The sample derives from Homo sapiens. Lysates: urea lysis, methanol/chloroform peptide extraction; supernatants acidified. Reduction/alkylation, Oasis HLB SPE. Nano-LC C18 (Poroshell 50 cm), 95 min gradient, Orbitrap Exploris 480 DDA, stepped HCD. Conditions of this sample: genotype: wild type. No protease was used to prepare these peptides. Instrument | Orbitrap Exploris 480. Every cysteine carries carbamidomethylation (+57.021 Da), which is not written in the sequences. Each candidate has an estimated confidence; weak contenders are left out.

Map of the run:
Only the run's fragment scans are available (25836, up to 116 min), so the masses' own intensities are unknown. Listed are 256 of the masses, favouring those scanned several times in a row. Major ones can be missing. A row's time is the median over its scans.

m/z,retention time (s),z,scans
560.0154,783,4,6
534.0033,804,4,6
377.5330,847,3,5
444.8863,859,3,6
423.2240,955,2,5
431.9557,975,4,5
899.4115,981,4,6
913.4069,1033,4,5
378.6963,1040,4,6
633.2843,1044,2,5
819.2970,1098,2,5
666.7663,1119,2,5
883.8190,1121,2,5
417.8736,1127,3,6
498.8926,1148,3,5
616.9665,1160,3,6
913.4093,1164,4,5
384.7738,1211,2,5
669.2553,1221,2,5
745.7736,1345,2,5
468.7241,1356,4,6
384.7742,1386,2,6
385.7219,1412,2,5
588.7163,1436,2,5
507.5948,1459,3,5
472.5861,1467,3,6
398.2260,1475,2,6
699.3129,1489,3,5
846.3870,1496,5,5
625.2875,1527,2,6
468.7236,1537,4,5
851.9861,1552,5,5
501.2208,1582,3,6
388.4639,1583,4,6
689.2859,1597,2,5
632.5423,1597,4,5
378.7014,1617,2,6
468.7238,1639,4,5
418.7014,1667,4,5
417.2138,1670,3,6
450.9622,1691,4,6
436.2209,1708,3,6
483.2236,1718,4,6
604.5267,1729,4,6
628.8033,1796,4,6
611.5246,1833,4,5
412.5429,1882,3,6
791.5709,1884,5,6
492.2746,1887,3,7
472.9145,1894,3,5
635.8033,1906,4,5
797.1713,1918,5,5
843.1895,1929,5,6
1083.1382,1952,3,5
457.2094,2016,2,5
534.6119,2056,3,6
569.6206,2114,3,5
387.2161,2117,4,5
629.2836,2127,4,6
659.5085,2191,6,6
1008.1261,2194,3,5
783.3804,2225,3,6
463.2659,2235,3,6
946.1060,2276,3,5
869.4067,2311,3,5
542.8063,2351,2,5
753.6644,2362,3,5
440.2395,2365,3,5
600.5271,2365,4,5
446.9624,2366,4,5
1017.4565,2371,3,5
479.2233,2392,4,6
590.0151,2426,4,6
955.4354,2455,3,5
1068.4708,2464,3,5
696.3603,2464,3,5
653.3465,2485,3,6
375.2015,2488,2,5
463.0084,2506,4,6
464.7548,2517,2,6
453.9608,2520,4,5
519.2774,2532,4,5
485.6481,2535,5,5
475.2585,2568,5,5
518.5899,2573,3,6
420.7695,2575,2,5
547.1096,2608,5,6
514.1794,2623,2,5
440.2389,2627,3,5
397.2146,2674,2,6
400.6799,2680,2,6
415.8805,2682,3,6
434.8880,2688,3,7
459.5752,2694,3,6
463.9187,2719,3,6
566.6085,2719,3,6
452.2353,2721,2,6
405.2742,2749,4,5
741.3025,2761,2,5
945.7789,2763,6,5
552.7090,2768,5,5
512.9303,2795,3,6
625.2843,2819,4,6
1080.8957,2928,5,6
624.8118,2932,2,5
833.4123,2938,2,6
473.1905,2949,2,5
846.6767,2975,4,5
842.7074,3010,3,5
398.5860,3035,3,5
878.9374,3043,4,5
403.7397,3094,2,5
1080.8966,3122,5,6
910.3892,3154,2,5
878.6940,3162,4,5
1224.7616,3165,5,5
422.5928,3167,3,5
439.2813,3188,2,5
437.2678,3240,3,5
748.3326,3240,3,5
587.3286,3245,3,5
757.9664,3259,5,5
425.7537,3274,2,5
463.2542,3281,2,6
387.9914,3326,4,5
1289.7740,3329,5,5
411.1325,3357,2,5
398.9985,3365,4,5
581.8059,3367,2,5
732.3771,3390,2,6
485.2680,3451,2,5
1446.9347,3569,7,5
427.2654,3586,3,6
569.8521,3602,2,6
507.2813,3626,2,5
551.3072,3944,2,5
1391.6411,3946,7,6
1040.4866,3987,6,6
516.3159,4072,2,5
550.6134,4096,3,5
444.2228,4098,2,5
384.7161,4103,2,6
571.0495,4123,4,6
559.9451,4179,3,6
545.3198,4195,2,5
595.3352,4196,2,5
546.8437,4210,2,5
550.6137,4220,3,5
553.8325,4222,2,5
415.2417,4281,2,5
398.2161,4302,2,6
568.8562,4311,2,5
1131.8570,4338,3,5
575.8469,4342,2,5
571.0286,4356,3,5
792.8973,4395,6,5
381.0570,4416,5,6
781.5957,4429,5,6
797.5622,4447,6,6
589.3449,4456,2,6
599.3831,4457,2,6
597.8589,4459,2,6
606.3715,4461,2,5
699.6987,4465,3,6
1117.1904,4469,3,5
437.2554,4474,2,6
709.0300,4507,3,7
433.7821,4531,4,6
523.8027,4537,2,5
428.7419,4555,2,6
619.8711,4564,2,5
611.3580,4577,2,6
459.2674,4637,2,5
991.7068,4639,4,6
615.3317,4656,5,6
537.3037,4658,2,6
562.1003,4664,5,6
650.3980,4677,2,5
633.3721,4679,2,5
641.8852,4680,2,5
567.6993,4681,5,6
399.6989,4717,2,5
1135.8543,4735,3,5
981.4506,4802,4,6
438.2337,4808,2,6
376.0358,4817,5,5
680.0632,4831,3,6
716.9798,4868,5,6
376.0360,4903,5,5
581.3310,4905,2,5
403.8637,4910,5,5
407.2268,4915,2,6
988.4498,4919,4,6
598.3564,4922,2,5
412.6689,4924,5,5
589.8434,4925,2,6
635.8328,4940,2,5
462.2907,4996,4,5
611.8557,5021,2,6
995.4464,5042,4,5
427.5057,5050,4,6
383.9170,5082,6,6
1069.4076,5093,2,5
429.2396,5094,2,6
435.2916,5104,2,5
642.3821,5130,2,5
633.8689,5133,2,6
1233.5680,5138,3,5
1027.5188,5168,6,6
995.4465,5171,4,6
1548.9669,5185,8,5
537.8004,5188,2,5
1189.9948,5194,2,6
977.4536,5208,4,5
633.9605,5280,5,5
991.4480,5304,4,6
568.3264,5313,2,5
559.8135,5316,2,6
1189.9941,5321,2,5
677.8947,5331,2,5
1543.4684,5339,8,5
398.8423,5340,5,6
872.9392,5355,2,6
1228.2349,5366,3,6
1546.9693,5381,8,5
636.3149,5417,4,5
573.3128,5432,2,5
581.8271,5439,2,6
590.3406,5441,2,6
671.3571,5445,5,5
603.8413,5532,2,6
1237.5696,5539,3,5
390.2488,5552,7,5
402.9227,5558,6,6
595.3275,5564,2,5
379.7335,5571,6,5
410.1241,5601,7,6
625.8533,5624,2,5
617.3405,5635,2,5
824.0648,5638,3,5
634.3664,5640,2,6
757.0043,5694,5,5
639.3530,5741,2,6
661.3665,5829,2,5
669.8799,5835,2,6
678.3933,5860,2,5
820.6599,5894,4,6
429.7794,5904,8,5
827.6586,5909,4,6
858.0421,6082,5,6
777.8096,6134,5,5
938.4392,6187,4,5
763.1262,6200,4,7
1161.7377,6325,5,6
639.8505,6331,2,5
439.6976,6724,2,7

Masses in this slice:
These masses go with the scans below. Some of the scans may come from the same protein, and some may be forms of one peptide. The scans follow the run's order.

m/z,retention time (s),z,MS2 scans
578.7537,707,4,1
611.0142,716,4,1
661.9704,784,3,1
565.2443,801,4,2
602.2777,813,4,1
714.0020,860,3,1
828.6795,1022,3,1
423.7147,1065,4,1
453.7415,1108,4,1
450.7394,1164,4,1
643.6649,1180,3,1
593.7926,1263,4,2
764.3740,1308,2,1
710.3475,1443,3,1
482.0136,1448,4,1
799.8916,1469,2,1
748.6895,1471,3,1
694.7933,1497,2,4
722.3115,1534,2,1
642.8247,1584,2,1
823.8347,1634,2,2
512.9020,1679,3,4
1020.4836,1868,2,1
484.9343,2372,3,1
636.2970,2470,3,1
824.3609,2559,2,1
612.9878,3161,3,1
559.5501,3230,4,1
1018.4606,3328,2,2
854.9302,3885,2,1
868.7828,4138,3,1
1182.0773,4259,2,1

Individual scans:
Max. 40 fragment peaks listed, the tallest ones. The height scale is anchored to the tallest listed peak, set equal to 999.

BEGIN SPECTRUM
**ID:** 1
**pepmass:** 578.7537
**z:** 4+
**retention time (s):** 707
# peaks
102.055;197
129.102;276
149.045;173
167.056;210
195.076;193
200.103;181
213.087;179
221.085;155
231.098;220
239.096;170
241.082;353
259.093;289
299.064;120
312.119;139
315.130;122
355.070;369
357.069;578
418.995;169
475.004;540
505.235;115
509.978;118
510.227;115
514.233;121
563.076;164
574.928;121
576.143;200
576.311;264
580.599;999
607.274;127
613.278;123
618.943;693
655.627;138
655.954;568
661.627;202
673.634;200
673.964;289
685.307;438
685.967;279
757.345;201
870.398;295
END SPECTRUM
Ranking:
#1 EEAQDPEGKGEQEHSQQKEE (0.90)
Fragment ions: 757.345 (y13 2+); 505.235 (y13 3+); 870.398 (y15 2+); 580.599 (y15 3+); 618.943 (y16 3+); 661.627 (y17 3+); 685.307 (y18 3+); 514.233 (y18 4+); 259.093 (b2); 241.082 (b2-H2O); 312.119 (b3-H2O); 102.055 (a1); 231.098 (a2); 315.130 (int(AQD))

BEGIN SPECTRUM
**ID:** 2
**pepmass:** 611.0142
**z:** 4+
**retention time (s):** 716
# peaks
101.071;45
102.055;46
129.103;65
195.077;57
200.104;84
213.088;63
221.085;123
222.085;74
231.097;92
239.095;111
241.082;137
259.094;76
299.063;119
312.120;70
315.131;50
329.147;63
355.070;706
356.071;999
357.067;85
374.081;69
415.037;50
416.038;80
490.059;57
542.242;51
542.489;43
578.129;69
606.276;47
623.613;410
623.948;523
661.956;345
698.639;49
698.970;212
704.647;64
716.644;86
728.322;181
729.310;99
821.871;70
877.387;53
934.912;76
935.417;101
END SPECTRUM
Relative to scan 1, this peptide measures about 129.04 Da heavier. The peaks in common include that scan's b2. Moved by the same mass, divided by the ion's charge: that scan's y13 2+ to 821.871 (y14 2+ here), y15 2+ to 934.912 (y16 2+ here), y15 3+ to 623.613 (y16 3+ here), y16 3+ to 661.956 (y17 3+ here), y17 3+ to 704.647 (y18 3+ here).
Ranking:
#1 EEAQDPEGKGEQEHSQQKEEE (0.90)
Fragment ions: 877.387 (y7); 729.310 (y12 2+); 821.871 (y14 2+); 934.912 (y16 2+); 623.613 (y16 3+); 661.956 (y17 3+); 704.647 (y18 3+); 728.322 (y19 3+); 259.094 (b2); 241.082 (b2-H2O); 312.120 (b3-H2O); 102.055 (a1); 231.097 (a2); 315.131 (int(AQD)); 329.147 (int(EAQ)); 101.071 (Imm-Q); 623.948 (y16 3+ M+1); 935.417 (y16 2+ M+1)

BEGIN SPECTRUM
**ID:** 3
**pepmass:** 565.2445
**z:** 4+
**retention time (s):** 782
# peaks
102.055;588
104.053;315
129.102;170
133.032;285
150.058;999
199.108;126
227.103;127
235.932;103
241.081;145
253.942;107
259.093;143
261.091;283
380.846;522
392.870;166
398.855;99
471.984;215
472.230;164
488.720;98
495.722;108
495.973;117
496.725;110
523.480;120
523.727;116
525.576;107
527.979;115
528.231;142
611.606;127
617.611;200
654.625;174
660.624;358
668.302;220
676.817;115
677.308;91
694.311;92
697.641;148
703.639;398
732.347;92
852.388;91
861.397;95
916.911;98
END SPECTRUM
Ranking:
#1 PEGKGEQEHSQQKEEEEEM (0.90)
Fragment ions: 150.058 (y1); 227.103 (b2); 496.725 (b9 2+); 668.302 (b12 2+); 732.347 (b13 2+); 861.397 (b15 2+); 617.611 (b16 3+); 660.624 (b17 3+); 703.639 (b18 3+); 261.091 (y2-H2O); 852.388 (b15-H2O 2+); 916.911 (b16-H2O 2+); 199.108 (a2); 241.081 (int(EE-H2O)); 259.093 (int(EE)); 102.055 (Imm-E); 104.053 (Imm-M)

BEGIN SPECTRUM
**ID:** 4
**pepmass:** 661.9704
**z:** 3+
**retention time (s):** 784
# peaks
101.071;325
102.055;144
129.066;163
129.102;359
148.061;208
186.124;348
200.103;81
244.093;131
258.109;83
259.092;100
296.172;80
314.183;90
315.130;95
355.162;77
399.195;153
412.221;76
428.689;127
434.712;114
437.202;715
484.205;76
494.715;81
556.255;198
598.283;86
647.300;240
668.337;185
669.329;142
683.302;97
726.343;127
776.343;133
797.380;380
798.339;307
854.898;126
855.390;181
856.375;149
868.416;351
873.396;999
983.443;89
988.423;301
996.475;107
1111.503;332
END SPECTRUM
Ranking:
#1 GAGKPGAEEAQDPEGKGEQE (0.99)
Fragment ions: 148.061 (y1); 647.300 (y6); 776.343 (y7); 873.396 (y8); 437.202 (y8 2+); 988.423 (y9); 494.715 (y9 2+); 129.066 (b2); 314.183 (b4); 668.337 (b8); 797.380 (b9); 399.195 (b9 2+); 868.416 (b10); 434.712 (b10 2+); 996.475 (b11); 1111.503 (b12); 556.255 (b12 2+); 854.898 (b18 2+); 258.109 (y2-H2O); 259.092 (y2-NH3); 855.390 (y8-H2O); 856.375 (y8-NH3); 428.689 (y8-NH3 2+); 296.172 (b4-H2O); 101.071 (a2); 186.124 (int(GK)); 200.103 (int(AQ)); 244.093 (int(QD)); 315.130 (int(AQD)); 355.162 (int(PGAE)); 412.221 (int(PEGK)); 484.205 (int(PGAEE)); 598.283 (int(PEGKGE)); 102.055 (Imm-E)

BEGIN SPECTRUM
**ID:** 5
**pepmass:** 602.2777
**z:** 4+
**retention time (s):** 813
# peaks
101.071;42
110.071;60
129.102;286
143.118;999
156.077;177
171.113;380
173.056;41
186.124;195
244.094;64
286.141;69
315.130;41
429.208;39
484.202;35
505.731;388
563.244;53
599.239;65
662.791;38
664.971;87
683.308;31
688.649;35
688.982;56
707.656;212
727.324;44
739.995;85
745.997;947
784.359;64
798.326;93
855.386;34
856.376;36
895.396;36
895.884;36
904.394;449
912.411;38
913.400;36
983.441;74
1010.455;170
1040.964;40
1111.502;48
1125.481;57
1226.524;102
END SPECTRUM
Ranking:
#1 AVDGAGKPGAEEAQDPEGKGEQEH (0.99)
Fragment ions: 156.077 (y1); 599.239 (y5); 784.359 (y7); 913.400 (y8); 1010.455 (y9); 505.731 (y9 2+); 1125.481 (y10); 563.244 (y10 2+); 662.791 (y12 2+); 904.394 (y17 2+); 664.971 (y19 3+); 688.649 (y20 3+); 707.656 (y21 3+); 745.997 (y22 3+); 171.113 (b2); 286.141 (b3); 895.396 (y8-H2O); 895.884 (y17-NH3 2+); 143.118 (a2); 173.056 (int(DG)); 186.124 (int(GK)); 244.094 (int(QD)); 315.130 (int(AQD)); 484.202 (int(PGAEE)); 101.071 (Imm-Q); 110.071 (Imm-H); 688.982 (y20 3+ M+1)

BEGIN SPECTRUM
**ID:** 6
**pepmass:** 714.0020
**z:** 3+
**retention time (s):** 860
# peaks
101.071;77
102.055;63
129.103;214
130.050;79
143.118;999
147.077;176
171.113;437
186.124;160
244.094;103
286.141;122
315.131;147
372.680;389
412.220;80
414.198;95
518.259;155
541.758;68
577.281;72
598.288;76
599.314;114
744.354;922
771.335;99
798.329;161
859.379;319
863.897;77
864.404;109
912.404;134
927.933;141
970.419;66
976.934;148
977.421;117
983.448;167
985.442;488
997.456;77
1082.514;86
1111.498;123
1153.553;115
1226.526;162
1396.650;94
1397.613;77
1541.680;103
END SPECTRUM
Relative to scan 5, the neutral mass is about 266.10 Da lighter. Shared peaks include that scan's b2 and b3. Shifted by that mass, divided by the ion's charge: scan 5's y7 to 518.259 (y5 here), y9 to 744.354 (y7 here), y9 2+ to 372.680 (y7 2+ here), y10 to 859.379 (y8 here), y17 2+ to 771.335 (y15 2+ here).
Ranking:
#1 AVDGAGKPGAEEAQDPEGKGEQ (0.90)
Fragment ions: 147.077 (y1); 518.259 (y5); 744.354 (y7); 372.680 (y7 2+); 859.379 (y8); 1541.680 (y15); 771.335 (y15 2+); 863.897 (y17 2+); 927.933 (y19 2+); 985.442 (y20 2+); 171.113 (b2); 286.141 (b3); 414.198 (b5); 599.314 (b7); 1082.514 (b12); 541.758 (b12 2+); 1153.553 (b13); 577.281 (b13 2+); 1396.650 (b15); 997.456 (b21 2+); 130.050 (y1-NH3); 315.131 (y3-H2O); 970.419 (y9-NH3); 976.934 (y20-NH3 2+); 143.118 (a2); 186.124 (int(GK)); 244.094 (int(QD)); 412.220 (int(PEGK)); 598.288 (int(PEGKGE)); 101.071 (Imm-Q); 102.055 (Imm-E); 864.404 (y17 2+ M+1)

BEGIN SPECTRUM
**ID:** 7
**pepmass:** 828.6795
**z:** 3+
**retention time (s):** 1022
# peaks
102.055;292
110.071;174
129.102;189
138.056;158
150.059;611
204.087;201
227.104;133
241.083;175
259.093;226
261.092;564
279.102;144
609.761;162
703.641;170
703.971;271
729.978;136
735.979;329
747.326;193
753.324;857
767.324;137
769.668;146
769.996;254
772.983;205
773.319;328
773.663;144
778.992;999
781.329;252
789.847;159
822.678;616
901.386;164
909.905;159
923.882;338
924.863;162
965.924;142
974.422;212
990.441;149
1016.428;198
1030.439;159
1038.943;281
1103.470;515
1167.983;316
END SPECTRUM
Against scan 3, the neutral mass is about 226.07 Da heavier. Recurring here: that scan's y1. Moved by the same mass, divided by the ion's charge: scan 3's b9 2+ to 609.761 (b11 2+ here), b12 2+ to 781.329 (b14 2+ here), b15 2+ to 974.422 (b17 2+ here).
Ranking:
#1 [-17.0265]-QDPEGKGEQEHSQQKEEEEEM (0.90)
Fragment ions: 150.059 (y1); 279.102 (y2); 923.882 (y15 2+); 1016.428 (y17 2+); 753.324 (y19 3+); 609.761 (b11 2+); 781.329 (b14 2+); 909.905 (b16 2+); 974.422 (b17 2+); 1038.943 (b18 2+); 1103.470 (b19 2+); 1167.983 (b20 2+); 261.092 (y2-H2O); 901.386 (b16-NH3 2+); 965.924 (b17-NH3 2+); 1030.439 (b18-NH3 2+); 822.678 (prec-H2O 3+); 227.104 (int(PE)); 241.083 (int(EE-H2O)); 259.093 (int(EE)); 102.055 (Imm-E); 110.071 (Imm-H)

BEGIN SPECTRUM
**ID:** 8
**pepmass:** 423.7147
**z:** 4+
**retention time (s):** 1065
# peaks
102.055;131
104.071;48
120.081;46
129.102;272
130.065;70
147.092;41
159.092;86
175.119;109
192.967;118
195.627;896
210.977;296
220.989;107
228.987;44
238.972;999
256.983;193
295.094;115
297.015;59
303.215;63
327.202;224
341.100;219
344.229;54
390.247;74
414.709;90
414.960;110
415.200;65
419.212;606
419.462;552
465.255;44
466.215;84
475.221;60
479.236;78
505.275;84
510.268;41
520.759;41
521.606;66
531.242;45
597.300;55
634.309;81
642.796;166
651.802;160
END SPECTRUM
Ranking:
#1 EERLSKEWEDSKR (0.99)
Fragment ions: 175.119 (y1); 303.215 (y2); 390.247 (y3); 195.627 (y3 2+); 505.275 (y4); 634.309 (y5); 475.221 (y7 2+); 521.606 (y12 3+); 415.200 (b3); 651.802 (b10 2+); 466.215 (y7-H2O 2+); 510.268 (b4-H2O); 597.300 (b5-H2O); 520.759 (b8-H2O 2+); 642.796 (b10-H2O 2+); 102.055 (a1); 419.212 (prec-H2O 4+); 419.462 (prec-NH3 4+); 159.092 (Imm-W)

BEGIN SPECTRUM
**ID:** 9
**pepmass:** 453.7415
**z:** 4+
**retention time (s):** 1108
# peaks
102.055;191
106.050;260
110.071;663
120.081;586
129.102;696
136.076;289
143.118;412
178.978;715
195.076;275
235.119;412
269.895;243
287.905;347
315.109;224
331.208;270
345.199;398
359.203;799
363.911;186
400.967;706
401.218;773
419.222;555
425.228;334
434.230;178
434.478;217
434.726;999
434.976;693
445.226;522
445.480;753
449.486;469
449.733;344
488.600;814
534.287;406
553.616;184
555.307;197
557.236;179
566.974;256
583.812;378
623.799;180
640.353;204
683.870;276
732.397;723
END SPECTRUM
Ranking:
#1 NPHPSLGYKEIRKGES (0.99)
Fragment ions: 106.050 (y1); 345.199 (y6 2+); 555.307 (y9 2+); 583.812 (y10 2+); 640.353 (y11 2+); 683.870 (y12 2+); 732.397 (y13 2+); 488.600 (y13 3+); 534.287 (y14 3+); 400.967 (y14 4+); 425.228 (y15 4+); 195.076 (b2-NH3); 449.486 (prec-NH3 4+); 102.055 (Imm-E); 110.071 (Imm-H); 136.076 (Imm-Y); 401.218 (y14 4+ M+1); 449.733 (prec-NH3 4+ M+1)

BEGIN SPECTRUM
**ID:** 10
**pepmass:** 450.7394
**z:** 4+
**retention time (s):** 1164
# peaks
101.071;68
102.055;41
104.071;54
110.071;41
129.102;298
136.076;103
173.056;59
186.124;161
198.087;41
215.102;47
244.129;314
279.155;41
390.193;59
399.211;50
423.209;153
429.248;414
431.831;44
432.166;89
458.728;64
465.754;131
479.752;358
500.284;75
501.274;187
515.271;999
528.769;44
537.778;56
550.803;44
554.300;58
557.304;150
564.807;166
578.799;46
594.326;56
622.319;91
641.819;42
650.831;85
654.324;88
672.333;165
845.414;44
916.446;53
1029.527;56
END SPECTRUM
Ranking:
#1 KGESRSEALAVDGAGKPGA (0.99)
Fragment ions: 244.129 (y3); 429.248 (y5); 500.284 (y6); 557.304 (y7); 279.155 (y7 2+); 672.333 (y8); 186.124 (b2); 845.414 (b8); 423.209 (b8 2+); 479.752 (b9 2+); 1029.527 (b10); 515.271 (b10 2+); 564.807 (b11 2+); 622.319 (b12 2+); 650.831 (b13 2+); 654.324 (y8-H2O); 641.819 (b13-H2O 2+); 173.056 (int(DG)); 215.102 (int(VD)); 102.055 (Imm-E)

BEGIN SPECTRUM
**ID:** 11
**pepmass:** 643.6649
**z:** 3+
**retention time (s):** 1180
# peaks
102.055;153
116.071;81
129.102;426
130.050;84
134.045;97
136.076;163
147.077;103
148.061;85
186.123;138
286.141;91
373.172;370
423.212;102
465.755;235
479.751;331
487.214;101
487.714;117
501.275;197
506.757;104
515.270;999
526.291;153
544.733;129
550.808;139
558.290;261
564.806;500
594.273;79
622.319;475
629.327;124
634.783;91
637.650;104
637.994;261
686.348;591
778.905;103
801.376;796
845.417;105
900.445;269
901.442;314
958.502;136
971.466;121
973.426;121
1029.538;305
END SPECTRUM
Compared with scan 10, the neutral mass is about 129.04 Da heavier. Recurring here: that scan's b2, b8, b8 2+, b9 2+, b10, b10 2+, b11 2+ and b12 2+. Shifted by that mass: that scan's y3 to 373.172 (y4 here), y6 to 629.327 (y7 here), y7 to 686.348 (y8 here), y8 to 801.376 (y9 here).
Ranking:
#1 KGESRSEALAVDGAGKPGAE (0.99)
Fragment ions: 148.061 (y1); 373.172 (y4); 501.275 (y5); 629.327 (y7); 686.348 (y8); 801.376 (y9); 900.445 (y10); 186.123 (b2); 845.417 (b8); 423.212 (b8 2+); 958.502 (b9); 479.751 (b9 2+); 1029.538 (b10); 515.270 (b10 2+); 564.806 (b11 2+); 622.319 (b12 2+); 778.905 (b16 2+); 130.050 (y1-H2O); 506.757 (b10-NH3 2+); 637.650 (prec-H2O 3+); 637.994 (prec-NH3 3+); 286.141 (int(AVD)); 102.055 (Imm-E)

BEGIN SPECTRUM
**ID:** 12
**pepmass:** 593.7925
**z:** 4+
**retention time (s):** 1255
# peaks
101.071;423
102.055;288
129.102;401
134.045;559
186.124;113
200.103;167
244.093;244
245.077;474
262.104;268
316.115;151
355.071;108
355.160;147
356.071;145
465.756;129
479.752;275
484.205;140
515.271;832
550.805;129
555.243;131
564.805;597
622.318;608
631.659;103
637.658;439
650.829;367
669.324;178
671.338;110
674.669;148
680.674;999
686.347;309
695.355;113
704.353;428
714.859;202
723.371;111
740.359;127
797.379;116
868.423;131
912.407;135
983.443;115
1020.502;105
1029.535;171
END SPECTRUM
Against scan 11, this peptide measures about 443.17 Da heavier. Shared peaks include scan 11's b2, b9 2+, b10, b10 2+, b11 2+ and b12 2+.
Ranking:
#1 KGESRSEALAVDGAGKPGAEEAQD (0.99)
Fragment ions: 134.045 (y1); 262.104 (y2); 186.124 (b2); 479.752 (b9 2+); 1029.535 (b10); 515.271 (b10 2+); 564.805 (b11 2+); 622.318 (b12 2+); 650.829 (b13 2+); 686.347 (b14 2+); 714.859 (b15 2+); 637.658 (b20 3+); 1020.502 (b21 2+); 680.674 (b21 3+); 704.353 (b22 3+); 244.093 (y2-H2O); 245.077 (y2-NH3); 316.115 (y3-NH3); 983.443 (y10-H2O); 200.103 (int(AQ)); 355.160 (int(PGAE)); 484.205 (int(PGAEE)); 555.243 (int(PGAEEA)); 101.071 (Imm-Q); 102.055 (Imm-E)

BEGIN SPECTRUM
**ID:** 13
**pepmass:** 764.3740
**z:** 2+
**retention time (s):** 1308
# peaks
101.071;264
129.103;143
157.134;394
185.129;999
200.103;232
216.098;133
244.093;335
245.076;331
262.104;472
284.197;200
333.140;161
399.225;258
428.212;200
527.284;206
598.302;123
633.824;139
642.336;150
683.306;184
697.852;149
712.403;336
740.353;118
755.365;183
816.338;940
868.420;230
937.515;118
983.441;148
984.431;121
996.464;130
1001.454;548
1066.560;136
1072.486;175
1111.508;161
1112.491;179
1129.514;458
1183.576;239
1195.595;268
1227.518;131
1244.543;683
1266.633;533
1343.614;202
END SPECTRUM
Compared with scan 12, the neutral mass is about 844.41 Da lighter. The peaks in common include scan 12's y2. Moved by the same mass, divided by the ion's charge: scan 12's b10 to 185.129 (b2 here), b21 2+ to 598.302 (b13 2+ here).
Ranking:
#1 LAVDGAGKPGAEEAQD (0.99)
Fragment ions: 262.104 (y2); 333.140 (y3); 816.338 (y8); 1001.454 (y10); 1072.486 (y11); 1129.514 (y12); 1244.543 (y13); 1343.614 (y14); 185.129 (b2); 284.197 (b3); 399.225 (b4); 527.284 (b6); 712.403 (b8); 937.515 (b11); 1066.560 (b12); 1195.595 (b13); 598.302 (b13 2+); 1266.633 (b14); 633.824 (b14 2+); 697.852 (b15 2+); 244.093 (y2-H2O); 245.076 (y2-NH3); 983.441 (y10-H2O); 984.431 (y10-NH3); 1111.508 (y12-H2O); 1112.491 (y12-NH3); 1227.518 (y13-NH3); 157.134 (a2); 755.365 (prec-H2O 2+); 200.103 (int(AQ)); 101.071 (Imm-Q)

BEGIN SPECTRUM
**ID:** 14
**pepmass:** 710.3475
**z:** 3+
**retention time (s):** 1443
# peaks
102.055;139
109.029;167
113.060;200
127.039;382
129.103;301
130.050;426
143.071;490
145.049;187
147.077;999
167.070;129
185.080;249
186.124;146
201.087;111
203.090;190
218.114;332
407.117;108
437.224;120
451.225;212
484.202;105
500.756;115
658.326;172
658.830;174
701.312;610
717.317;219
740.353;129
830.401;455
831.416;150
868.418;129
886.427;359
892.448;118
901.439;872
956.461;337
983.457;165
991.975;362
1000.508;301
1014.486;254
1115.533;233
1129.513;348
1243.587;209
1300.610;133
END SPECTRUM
Ranking:
#1 GESRSEALAVDGAGKPGAEEAQ (0.90)
Fragment ions: 147.077 (y1); 218.114 (y2); 701.312 (y7); 886.427 (y9); 1014.486 (y11); 1129.513 (y12); 717.317 (b7); 830.401 (b8); 901.439 (b9); 451.225 (b9 2+); 1000.508 (b10); 500.756 (b10 2+); 1115.533 (b11); 1243.587 (b13); 1300.610 (b14); 956.461 (b20 2+); 991.975 (b21 2+); 130.050 (y1-NH3); 201.087 (y2-NH3); 868.418 (y9-H2O); 983.457 (b21-NH3 2+); 186.124 (int(GK)); 484.202 (int(PGAEE)); 102.055 (Imm-E)

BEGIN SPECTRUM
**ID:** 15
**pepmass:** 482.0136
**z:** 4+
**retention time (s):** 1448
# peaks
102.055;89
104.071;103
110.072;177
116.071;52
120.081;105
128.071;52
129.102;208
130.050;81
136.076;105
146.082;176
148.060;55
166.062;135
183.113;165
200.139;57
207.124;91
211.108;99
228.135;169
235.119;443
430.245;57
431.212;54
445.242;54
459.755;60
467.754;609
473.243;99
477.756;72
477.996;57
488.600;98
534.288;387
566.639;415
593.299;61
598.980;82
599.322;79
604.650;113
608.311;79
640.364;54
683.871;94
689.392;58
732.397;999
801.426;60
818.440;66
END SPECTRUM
Against scan 9, this peptide measures about 113.09 Da heavier. Shared peaks include scan 9's y12 2+, y13 2+, y13 3+ and y14 3+.
Ranking:
#1 LNPHPSLGYKEIRKGES (0.99)
Fragment ions: 689.392 (y6); 818.440 (y7); 683.871 (y12 2+); 732.397 (y13 2+); 488.600 (y13 3+); 534.288 (y14 3+); 566.639 (y15 3+); 604.650 (y16 3+); 228.135 (b2); 211.108 (b2-NH3); 200.139 (a2); 477.756 (prec-NH3 4+); 207.124 (int(PH-CO)); 235.119 (int(PH)); 102.055 (Imm-E); 110.072 (Imm-H); 136.076 (Imm-Y)

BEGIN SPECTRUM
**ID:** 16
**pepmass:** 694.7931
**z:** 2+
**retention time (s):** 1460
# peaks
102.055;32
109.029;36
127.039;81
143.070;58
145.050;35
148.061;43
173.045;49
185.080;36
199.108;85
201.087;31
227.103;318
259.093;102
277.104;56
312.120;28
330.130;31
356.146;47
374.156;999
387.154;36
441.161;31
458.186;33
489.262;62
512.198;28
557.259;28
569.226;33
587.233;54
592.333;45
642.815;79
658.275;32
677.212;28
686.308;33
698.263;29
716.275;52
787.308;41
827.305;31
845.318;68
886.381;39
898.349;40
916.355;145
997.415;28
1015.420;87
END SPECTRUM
Ranking:
#1 EEAEAGEEAVPEE (0.99)
Fragment ions: 148.061 (y1); 277.104 (y2); 374.156 (y3); 259.093 (b2); 330.130 (b3); 587.233 (b6); 716.275 (b7); 845.318 (b8); 916.355 (b9); 1015.420 (b10); 356.146 (y3-H2O); 312.120 (b3-H2O); 441.161 (b4-H2O); 512.198 (b5-H2O); 569.226 (b6-H2O); 698.263 (b7-H2O); 827.305 (b8-H2O); 898.349 (b9-H2O); 997.415 (b10-H2O); 102.055 (a1); 199.108 (int(PE-CO)); 201.087 (int(EA)); 227.103 (int(PE)); 387.154 (int(EAGE))

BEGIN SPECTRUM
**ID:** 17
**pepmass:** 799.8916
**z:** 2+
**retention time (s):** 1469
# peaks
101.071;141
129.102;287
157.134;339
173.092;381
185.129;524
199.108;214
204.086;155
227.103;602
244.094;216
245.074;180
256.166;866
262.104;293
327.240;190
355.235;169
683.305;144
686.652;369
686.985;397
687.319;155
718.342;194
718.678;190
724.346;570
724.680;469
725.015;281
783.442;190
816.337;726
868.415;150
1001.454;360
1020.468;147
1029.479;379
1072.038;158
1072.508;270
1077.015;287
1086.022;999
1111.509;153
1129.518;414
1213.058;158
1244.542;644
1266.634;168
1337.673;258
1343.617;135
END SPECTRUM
Compared with scan 13, the neutral mass is about 71.04 Da heavier. Recurring here: scan 13's y2, y8, y10, y12, y13 and y14. Shifted by that mass: scan 13's b2 to 256.166 (b3 here), b3 to 355.235 (b4 here), b8 to 783.442 (b9 here), b13 to 1266.634 (b14 here), b14 to 1337.673 (b15 here).
Ranking:
#1 ALAVDGAGKPGAEEAQD (0.99)
Fragment ions: 262.104 (y2); 816.337 (y8); 1001.454 (y10); 1129.518 (y12); 1244.542 (y13); 1343.617 (y14); 185.129 (b2); 256.166 (b3); 355.235 (b4); 783.442 (b9); 1266.634 (b14); 1337.673 (b15); 244.094 (y2-H2O); 245.074 (y2-NH3); 1111.509 (y12-H2O); 157.134 (a2); 327.240 (a4); 101.071 (Imm-Q)

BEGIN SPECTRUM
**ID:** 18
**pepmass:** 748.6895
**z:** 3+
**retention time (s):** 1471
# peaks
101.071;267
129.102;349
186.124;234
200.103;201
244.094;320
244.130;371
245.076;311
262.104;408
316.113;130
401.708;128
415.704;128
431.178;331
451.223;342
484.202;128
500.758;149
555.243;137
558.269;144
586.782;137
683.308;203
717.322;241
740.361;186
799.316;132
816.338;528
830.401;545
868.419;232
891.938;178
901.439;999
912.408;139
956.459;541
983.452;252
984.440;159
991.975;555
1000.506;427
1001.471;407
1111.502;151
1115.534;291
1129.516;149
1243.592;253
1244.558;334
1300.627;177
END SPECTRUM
Compared with scan 14, this peptide measures about 115.03 Da heavier. Recurring here: that scan's b9 2+, b10, b10 2+, b11, b13, b14, b20 2+ and b21 2+. Moved by the same mass: scan 14's y1 to 262.104 (y2 here), y7 to 816.338 (y8 here), y11 to 1129.516 (y12 here).
Ranking:
#1 GESRSEALAVDGAGKPGAEEAQD (0.99)
Fragment ions: 262.104 (y2); 816.338 (y8); 1129.516 (y12); 717.322 (b7); 830.401 (b8); 415.704 (b8 2+); 901.439 (b9); 451.223 (b9 2+); 1000.506 (b10); 500.758 (b10 2+); 1115.534 (b11); 558.269 (b11 2+); 586.782 (b12 2+); 1243.592 (b13); 1300.627 (b14); 891.938 (b19 2+); 956.459 (b20 2+); 991.975 (b21 2+); 244.094 (y2-H2O); 245.076 (y2-NH3); 316.113 (y3-NH3); 799.316 (y8-NH3); 983.452 (y10-H2O); 1111.502 (y12-H2O); 186.124 (int(GK)); 200.103 (int(AQ)); 484.202 (int(PGAEE)); 555.243 (int(PGAEEA)); 101.071 (Imm-Q)

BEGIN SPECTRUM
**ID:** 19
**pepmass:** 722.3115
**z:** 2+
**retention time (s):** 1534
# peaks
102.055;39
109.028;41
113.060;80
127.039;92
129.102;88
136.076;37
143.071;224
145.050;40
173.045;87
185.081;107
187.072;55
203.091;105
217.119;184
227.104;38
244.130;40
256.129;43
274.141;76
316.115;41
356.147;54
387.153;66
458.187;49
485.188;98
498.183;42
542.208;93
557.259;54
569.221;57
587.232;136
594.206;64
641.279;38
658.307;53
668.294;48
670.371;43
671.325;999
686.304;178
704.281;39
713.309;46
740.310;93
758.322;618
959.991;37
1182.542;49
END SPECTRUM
Ranking:
#1 EAGEEAVPEEEGPT (0.90)
Fragment ions: 217.119 (y2); 274.141 (y3); 758.322 (y7); 387.153 (b4); 587.232 (b6); 686.304 (b7); 256.129 (y3-H2O); 740.310 (y7-H2O); 498.183 (b5-H2O); 569.221 (b6-H2O); 668.294 (b7-H2O); 102.055 (a1); 658.307 (a7); 713.309 (prec-H2O 2+); 316.115 (int(GEE)); 356.147 (int(PEE)); 485.188 (int(PEEE)); 542.208 (int(PEEEG))

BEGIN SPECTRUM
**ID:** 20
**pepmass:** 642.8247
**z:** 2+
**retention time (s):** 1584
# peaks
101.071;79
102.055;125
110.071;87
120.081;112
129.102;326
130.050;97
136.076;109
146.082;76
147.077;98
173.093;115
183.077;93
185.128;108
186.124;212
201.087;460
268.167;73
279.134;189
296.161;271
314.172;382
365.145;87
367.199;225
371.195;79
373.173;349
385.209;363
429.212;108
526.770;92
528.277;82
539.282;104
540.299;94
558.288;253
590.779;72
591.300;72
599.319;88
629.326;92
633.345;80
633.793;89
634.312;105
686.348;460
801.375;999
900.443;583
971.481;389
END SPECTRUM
Against scan 11, the neutral mass is about 644.34 Da lighter. Shared peaks include that scan's y4, y7, y8, y9 and y10. Moved by the same mass: that scan's b9 to 314.172 (b3 here), b10 to 385.209 (b4 here).
Ranking:
#1 EALAVDGAGKPGAE (0.99)
Fragment ions: 373.173 (y4); 558.288 (y6); 629.326 (y7); 686.348 (y8); 801.375 (y9); 900.443 (y10); 971.481 (y11); 201.087 (b2); 314.172 (b3); 385.209 (b4); 130.050 (y1-H2O); 183.077 (b2-H2O); 296.161 (b3-H2O); 367.199 (b4-H2O); 102.055 (a1); 173.093 (a2); 634.312 (prec-NH3 2+); 185.128 (int(AL)); 186.124 (int(GK))

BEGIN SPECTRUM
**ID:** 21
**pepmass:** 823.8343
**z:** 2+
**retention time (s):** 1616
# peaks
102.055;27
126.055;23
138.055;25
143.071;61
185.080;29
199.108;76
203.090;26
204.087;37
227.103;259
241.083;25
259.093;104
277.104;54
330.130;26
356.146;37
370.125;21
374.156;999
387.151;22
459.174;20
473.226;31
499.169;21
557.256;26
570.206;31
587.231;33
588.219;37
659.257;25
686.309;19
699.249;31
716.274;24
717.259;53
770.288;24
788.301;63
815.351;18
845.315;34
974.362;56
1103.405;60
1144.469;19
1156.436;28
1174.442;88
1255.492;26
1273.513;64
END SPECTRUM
Compared with scan 16, this peptide measures about 258.08 Da heavier. The peaks in common include scan 16's b2, y2 and y3. Moved by the same mass: scan 16's b3 to 588.219 (b5 here), b6 to 845.315 (b8 here), b7 to 974.362 (b9 here), b8 to 1103.405 (b10 here), b9 to 1174.442 (b11 here).
Ranking:
#1 EEEEAEAGEEAVPEE (0.99)
Fragment ions: 277.104 (y2); 374.156 (y3); 473.226 (y4); 259.093 (b2); 588.219 (b5); 717.259 (b6); 788.301 (b7); 845.315 (b8); 974.362 (b9); 1103.405 (b10); 1174.442 (b11); 1273.513 (b12); 356.146 (y3-H2O); 241.083 (b2-H2O); 370.125 (b3-H2O); 499.169 (b4-H2O); 570.206 (b5-H2O); 699.249 (b6-H2O); 770.288 (b7-H2O); 1156.436 (b11-H2O); 1255.492 (b12-H2O); 102.055 (a1); 199.108 (int(PE-CO)); 227.103 (int(PE)); 330.130 (int(EEA)); 387.151 (int(EAGE)); 459.174 (int(EEEA))

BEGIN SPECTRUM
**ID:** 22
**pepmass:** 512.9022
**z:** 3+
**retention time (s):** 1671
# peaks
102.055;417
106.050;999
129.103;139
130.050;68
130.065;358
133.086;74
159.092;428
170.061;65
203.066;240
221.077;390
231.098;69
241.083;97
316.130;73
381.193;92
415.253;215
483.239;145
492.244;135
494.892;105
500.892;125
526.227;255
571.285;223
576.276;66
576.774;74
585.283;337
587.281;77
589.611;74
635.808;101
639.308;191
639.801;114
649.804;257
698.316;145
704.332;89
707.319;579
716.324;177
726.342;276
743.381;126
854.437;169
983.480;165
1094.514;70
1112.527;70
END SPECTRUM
Ranking:
#1 EEERLSKEWEDS (0.90)
Fragment ions: 106.050 (y1); 221.077 (y2); 639.801 (y10 2+); 716.324 (b11 2+); 203.066 (y2-H2O); 241.083 (b2-H2O); 526.227 (b4-H2O); 639.308 (b5-H2O); 726.342 (b6-H2O); 854.437 (b7-H2O); 983.480 (b8-H2O); 492.244 (b8-H2O 2+); 585.283 (b9-H2O 2+); 649.804 (b10-H2O 2+); 707.319 (b11-H2O 2+); 102.055 (a1); 231.098 (a2); 316.130 (int(EW)); 159.092 (Imm-W)

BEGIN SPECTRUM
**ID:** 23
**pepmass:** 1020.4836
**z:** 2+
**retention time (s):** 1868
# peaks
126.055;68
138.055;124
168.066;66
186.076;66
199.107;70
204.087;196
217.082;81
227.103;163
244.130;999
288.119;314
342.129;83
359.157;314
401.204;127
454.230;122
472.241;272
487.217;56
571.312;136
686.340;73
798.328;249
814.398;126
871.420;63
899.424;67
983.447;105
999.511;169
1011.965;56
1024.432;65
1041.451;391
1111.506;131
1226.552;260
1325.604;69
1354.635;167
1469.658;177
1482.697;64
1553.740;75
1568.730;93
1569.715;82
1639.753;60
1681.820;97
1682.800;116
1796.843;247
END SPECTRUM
Ranking:
#1 SEALAVDGAGKPGAEEAQDPE-[-0.9840] (0.99)
Fragment ions: 244.130 (y2); 359.157 (y3); 487.217 (y4); 1041.451 (y10); 1226.552 (y12); 1354.635 (y14); 1469.658 (y15); 1568.730 (y16); 1639.753 (y17); 217.082 (b2); 288.119 (b3); 401.204 (b4); 472.241 (b5); 571.312 (b6); 686.340 (b7); 814.398 (b9); 871.420 (b10); 999.511 (b11); 1482.697 (b16); 1553.740 (b17); 1681.820 (b18); 1796.843 (b19); 798.328 (y7-H2O); 1024.432 (y10-NH3); 454.230 (b5-H2O); 1011.965 (prec-NH3 2+)

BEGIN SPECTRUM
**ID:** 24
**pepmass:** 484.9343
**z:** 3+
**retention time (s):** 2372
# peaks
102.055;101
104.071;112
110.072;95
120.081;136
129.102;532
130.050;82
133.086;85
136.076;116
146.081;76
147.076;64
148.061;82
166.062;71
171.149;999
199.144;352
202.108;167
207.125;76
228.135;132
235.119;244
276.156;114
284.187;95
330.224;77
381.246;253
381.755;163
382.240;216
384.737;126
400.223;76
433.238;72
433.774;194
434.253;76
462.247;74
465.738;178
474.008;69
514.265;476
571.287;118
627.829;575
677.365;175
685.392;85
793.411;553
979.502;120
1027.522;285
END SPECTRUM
Ranking:
#1 VVLNPHPSLGYKE (0.99)
Fragment ions: 148.061 (y1); 276.156 (y2); 793.411 (y7); 465.738 (y8 2+); 1027.522 (y9); 514.265 (y9 2+); 571.287 (y10 2+); 627.829 (y11 2+); 677.365 (y12 2+); 199.144 (b2); 130.050 (y1-H2O); 171.149 (a2); 207.125 (int(PH-CO)); 228.135 (int(LN)); 235.119 (int(PH)); 462.247 (int(LNPH)); 102.055 (Imm-E); 110.072 (Imm-H); 136.076 (Imm-Y)

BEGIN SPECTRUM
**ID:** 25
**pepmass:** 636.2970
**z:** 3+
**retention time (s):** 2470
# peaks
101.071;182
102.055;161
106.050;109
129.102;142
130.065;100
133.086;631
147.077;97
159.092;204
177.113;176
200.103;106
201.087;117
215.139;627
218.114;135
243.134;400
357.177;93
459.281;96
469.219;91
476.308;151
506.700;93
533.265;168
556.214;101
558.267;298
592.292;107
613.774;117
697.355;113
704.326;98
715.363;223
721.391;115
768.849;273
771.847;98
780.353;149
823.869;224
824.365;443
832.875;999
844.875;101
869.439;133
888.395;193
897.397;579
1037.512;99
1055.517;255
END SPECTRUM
Ranking:
#1 LEQEEERLSKEWEDS (0.90)
Fragment ions: 106.050 (y1); 704.326 (y11 2+); 768.849 (y12 2+); 832.875 (y13 2+); 897.397 (y14 2+); 243.134 (b2); 823.869 (y13-H2O 2+); 824.365 (y13-NH3 2+); 888.395 (y14-H2O 2+); 215.139 (a2); 101.071 (Imm-Q); 102.055 (Imm-E); 159.092 (Imm-W)

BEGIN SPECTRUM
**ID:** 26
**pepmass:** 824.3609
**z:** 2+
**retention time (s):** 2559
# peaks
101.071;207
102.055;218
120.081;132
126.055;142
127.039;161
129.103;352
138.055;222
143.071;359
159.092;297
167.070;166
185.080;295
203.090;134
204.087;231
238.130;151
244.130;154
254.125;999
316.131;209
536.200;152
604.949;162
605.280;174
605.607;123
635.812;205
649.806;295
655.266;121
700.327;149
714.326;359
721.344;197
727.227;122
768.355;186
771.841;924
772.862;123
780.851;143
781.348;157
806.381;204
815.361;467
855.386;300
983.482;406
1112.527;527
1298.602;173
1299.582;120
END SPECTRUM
Ranking:
#1 [-17.0265]-QEEERLSKEWEDS (0.99)
Fragment ions: 536.200 (y4); 655.266 (b5); 768.355 (b6); 855.386 (b7); 983.482 (b8); 1112.527 (b9); 1298.602 (b10); 649.806 (b10 2+); 714.326 (b11 2+); 771.841 (b12 2+); 815.361 (prec-H2O 2+); 316.131 (int(EW)); 101.071 (Imm-Q); 102.055 (Imm-E); 159.092 (Imm-W)

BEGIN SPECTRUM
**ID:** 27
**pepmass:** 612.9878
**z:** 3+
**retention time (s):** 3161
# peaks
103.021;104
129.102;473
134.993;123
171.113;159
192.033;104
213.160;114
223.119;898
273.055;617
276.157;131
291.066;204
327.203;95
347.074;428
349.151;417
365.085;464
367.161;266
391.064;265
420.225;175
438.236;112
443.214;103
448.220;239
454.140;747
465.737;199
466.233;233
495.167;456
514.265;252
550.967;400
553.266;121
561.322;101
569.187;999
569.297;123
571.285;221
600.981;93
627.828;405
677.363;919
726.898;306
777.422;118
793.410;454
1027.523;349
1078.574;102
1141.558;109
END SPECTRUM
Compared with scan 24, this peptide measures about 384.16 Da heavier. Shared peaks include scan 24's y2, y7, y8 2+, y9, y9 2+, y10 2+, y11 2+ and y12 2+.
Ranking:
#1 EGPTVVLNPHPSLGYKE (0.99)
Fragment ions: 276.157 (y2); 793.410 (y7); 465.737 (y8 2+); 1027.523 (y9); 514.265 (y9 2+); 1141.558 (y10); 571.285 (y10 2+); 627.828 (y11 2+); 677.363 (y12 2+); 726.898 (y13 2+); 777.422 (y14 2+); 550.967 (y15 3+); 367.161 (b4-H2O); 466.233 (b5-H2O); 327.203 (int(VLN))

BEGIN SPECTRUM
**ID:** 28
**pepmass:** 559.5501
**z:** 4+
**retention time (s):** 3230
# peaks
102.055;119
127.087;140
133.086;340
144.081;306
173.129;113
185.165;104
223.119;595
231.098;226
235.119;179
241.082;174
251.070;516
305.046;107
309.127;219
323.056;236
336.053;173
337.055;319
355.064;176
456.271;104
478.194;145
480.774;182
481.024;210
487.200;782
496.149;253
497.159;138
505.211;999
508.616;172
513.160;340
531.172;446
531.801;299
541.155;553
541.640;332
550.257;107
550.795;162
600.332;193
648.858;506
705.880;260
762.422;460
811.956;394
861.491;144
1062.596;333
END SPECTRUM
Ranking:
#1 EEGPTVVLNPHPSLGYKEIR (0.90)
Fragment ions: 1062.596 (y9); 531.801 (y9 2+); 600.332 (y10 2+); 648.858 (y11 2+); 705.880 (y12 2+); 762.422 (y13 2+); 508.616 (y13 3+); 811.956 (y14 2+); 541.640 (y14 3+); 861.491 (y15 2+); 480.774 (y17 4+); 241.082 (b2-H2O); 102.055 (a1); 231.098 (a2); 481.024 (y17 4+ M+1)

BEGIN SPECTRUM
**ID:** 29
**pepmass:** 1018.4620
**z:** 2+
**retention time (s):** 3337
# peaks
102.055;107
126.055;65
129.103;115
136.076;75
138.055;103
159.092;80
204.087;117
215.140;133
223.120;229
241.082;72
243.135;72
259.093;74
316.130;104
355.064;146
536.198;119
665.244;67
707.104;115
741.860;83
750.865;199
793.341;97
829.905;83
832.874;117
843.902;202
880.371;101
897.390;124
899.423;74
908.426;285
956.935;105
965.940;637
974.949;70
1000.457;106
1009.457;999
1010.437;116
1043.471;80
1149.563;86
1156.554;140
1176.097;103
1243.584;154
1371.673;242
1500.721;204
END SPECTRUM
Relative to scan 26, this peptide measures about 388.20 Da heavier. Shared peaks include that scan's y4. Moved by the same mass: that scan's b5 to 1043.471 (b8 here), b6 to 1156.554 (b9 here), b7 to 1243.584 (b10 here), b8 to 1371.673 (b11 here), b9 to 1500.721 (b12 here).
Ranking:
#1 ELEQEEERLSKEWEDS (0.99)
Fragment ions: 536.198 (y4); 665.244 (y5); 793.341 (y6); 880.371 (y7); 1149.563 (y9); 832.874 (y13 2+); 897.390 (y14 2+); 243.135 (b2); 1043.471 (b8); 1156.554 (b9); 1243.584 (b10); 1371.673 (b11); 1500.721 (b12); 750.865 (b12 2+); 843.902 (b13 2+); 908.426 (b14 2+); 965.940 (b15 2+); 741.860 (b12-H2O 2+); 899.423 (b14-H2O 2+); 956.935 (b15-H2O 2+); 102.055 (a1); 215.140 (a2); 1009.457 (prec-H2O 2+); 241.082 (int(EE-H2O)); 259.093 (int(EE)); 316.130 (int(EW)); 159.092 (Imm-W)

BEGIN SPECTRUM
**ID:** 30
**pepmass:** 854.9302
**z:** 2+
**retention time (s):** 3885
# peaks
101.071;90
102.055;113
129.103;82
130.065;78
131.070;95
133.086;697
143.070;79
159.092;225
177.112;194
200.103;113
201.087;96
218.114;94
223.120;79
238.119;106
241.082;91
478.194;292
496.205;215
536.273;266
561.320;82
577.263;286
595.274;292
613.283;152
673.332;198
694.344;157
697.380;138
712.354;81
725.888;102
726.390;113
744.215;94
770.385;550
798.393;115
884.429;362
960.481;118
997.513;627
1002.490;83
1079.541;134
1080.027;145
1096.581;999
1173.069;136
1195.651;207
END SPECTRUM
Ranking:
#1 EEGPTVVLNPHPSLGY (0.99)
Fragment ions: 536.273 (y5); 673.332 (y6); 770.385 (y7); 884.429 (y8); 997.513 (y9); 1096.581 (y10); 1195.651 (y11); 697.380 (y13 2+); 725.888 (y14 2+); 613.283 (b6); 712.354 (b7); 241.082 (b2-H2O); 496.205 (b5-H2O); 595.274 (b6-H2O); 694.344 (b7-H2O); 102.055 (a1); 726.390 (y14 2+ M+1)

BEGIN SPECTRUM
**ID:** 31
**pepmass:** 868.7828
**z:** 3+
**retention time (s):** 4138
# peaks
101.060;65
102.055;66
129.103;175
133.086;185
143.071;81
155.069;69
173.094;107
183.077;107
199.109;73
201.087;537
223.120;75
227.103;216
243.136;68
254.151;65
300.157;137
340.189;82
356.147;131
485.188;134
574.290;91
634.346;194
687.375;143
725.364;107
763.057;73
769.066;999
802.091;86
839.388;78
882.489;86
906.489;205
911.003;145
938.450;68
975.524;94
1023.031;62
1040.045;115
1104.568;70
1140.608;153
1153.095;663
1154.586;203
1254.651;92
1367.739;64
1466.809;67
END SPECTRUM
Ranking:
#1 EAVPEEEGPTVVLNPHPSLGYKEI (0.99)
Fragment ions: 906.489 (y8); 1140.608 (y10); 1254.651 (y11); 1367.739 (y12); 1466.809 (y13); 882.489 (y16 2+); 911.003 (y17 2+); 975.524 (y18 2+); 1040.045 (y19 2+); 1104.568 (y20 2+); 1153.095 (y21 2+); 769.066 (y21 3+); 802.091 (y22 3+); 201.087 (b2); 300.157 (b3); 243.136 (y2-H2O); 183.077 (b2-H2O); 102.055 (a1); 173.094 (a2); 199.109 (int(PT)); 227.103 (int(PE)); 356.147 (int(PEE)); 485.188 (int(PEEE))

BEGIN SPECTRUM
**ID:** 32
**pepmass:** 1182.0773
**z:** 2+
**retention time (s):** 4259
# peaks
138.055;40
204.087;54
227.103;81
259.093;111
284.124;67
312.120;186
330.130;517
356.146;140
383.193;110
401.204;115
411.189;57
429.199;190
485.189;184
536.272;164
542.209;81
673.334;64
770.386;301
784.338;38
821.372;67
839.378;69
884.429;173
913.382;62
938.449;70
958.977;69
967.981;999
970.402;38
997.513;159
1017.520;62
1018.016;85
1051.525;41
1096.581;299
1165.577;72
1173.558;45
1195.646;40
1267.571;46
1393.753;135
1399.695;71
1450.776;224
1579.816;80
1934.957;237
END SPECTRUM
Relative to scan 30, the neutral mass is about 654.29 Da heavier. Shared peaks include that scan's y5, y6, y7, y8, y9, y10 and y11. Shifted by that mass: that scan's b6 to 1267.571 (b12 here).
Ranking:
#1 EEAVPEEEGPTVVLNPHPSLGY (0.99)
Fragment ions: 536.272 (y5); 673.334 (y6); 770.386 (y7); 884.429 (y8); 997.513 (y9); 1096.581 (y10); 1195.646 (y11); 1393.753 (y13); 1450.776 (y14); 1579.816 (y15); 1934.957 (y18); 967.981 (y18 2+); 1017.520 (y19 2+); 259.093 (b2); 330.130 (b3); 429.199 (b4); 784.338 (b7); 913.382 (b8); 970.402 (b9); 1267.571 (b12); 958.977 (y18-H2O 2+); 312.120 (b3-H2O); 411.189 (b4-H2O); 401.204 (a4); 1173.558 (prec-NH3 2+); 227.103 (int(PE)); 284.124 (int(EGP)); 356.146 (int(PEE)); 485.189 (int(PEEE)); 542.209 (int(PEEEG)); 1018.016 (y19 2+ M+1)

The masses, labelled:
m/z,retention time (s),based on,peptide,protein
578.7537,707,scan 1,EEAQDPEGKGEQEHSQQKEE,CHGA
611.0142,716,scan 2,EEAQDPEGKGEQEHSQQKEEE,CHGA
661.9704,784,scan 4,GAGKPGAEEAQDPEGKGEQE,CHGA
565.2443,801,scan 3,PEGKGEQEHSQQKEEEEEM,CHGA
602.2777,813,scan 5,AVDGAGKPGAEEAQDPEGKGEQEH,CHGA
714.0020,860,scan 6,AVDGAGKPGAEEAQDPEGKGEQ,CHGA
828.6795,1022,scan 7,[-17.0265]-QDPEGKGEQEHSQQKEEEEEM,CHGA
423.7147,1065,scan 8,EERLSKEWEDSKR,CHGA
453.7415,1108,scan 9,NPHPSLGYKEIRKGES,CHGA
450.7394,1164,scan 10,KGESRSEALAVDGAGKPGA,CHGA
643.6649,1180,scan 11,KGESRSEALAVDGAGKPGAE,CHGA
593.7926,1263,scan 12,KGESRSEALAVDGAGKPGAEEAQD,CHGA
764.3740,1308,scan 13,LAVDGAGKPGAEEAQD,CHGA
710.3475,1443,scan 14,GESRSEALAVDGAGKPGAEEAQ,CHGA
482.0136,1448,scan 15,LNPHPSLGYKEIRKGES,CHGA
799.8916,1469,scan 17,ALAVDGAGKPGAEEAQD,CHGA
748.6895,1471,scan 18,GESRSEALAVDGAGKPGAEEAQD,CHGA
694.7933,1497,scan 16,EEAEAGEEAVPEE,CHGA
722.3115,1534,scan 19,EAGEEAVPEEEGPT,CHGA
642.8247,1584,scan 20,EALAVDGAGKPGAE,CHGA
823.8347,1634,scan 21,EEEEAEAGEEAVPEE,CHGA
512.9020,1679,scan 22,EEERLSKEWEDS,CHGA
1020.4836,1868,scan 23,SEALAVDGAGKPGAEEAQDPE-[-0.9840],CHGA
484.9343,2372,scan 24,VVLNPHPSLGYKE,CHGA
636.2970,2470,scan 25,LEQEEERLSKEWEDS,CHGA
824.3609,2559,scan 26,[-17.0265]-QEEERLSKEWEDS,CHGA
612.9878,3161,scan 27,EGPTVVLNPHPSLGYKE,CHGA
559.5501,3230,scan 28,EEGPTVVLNPHPSLGYKEIR,CHGA
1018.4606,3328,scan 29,ELEQEEERLSKEWEDS,CHGA
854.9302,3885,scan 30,EEGPTVVLNPHPSLGY,CHGA
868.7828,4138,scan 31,EAVPEEEGPTVVLNPHPSLGYKEI,CHGA
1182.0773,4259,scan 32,EEAVPEEEGPTVVLNPHPSLGY,CHGA

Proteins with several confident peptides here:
- Scans 1, 2, 3, 4, 5, 6, 7, 8, 9, 10, 11, 12, 13, 14, 15, 16, 17, 18, 19, 20, 21, 22, 23, 24, 25, 26, 27, 28, 29, 30, 31 and 32: 32 peptides of Chromogranin-A (CHGA, P10645). These scans cover residues 233-309 and 324-341 of its 457 residues.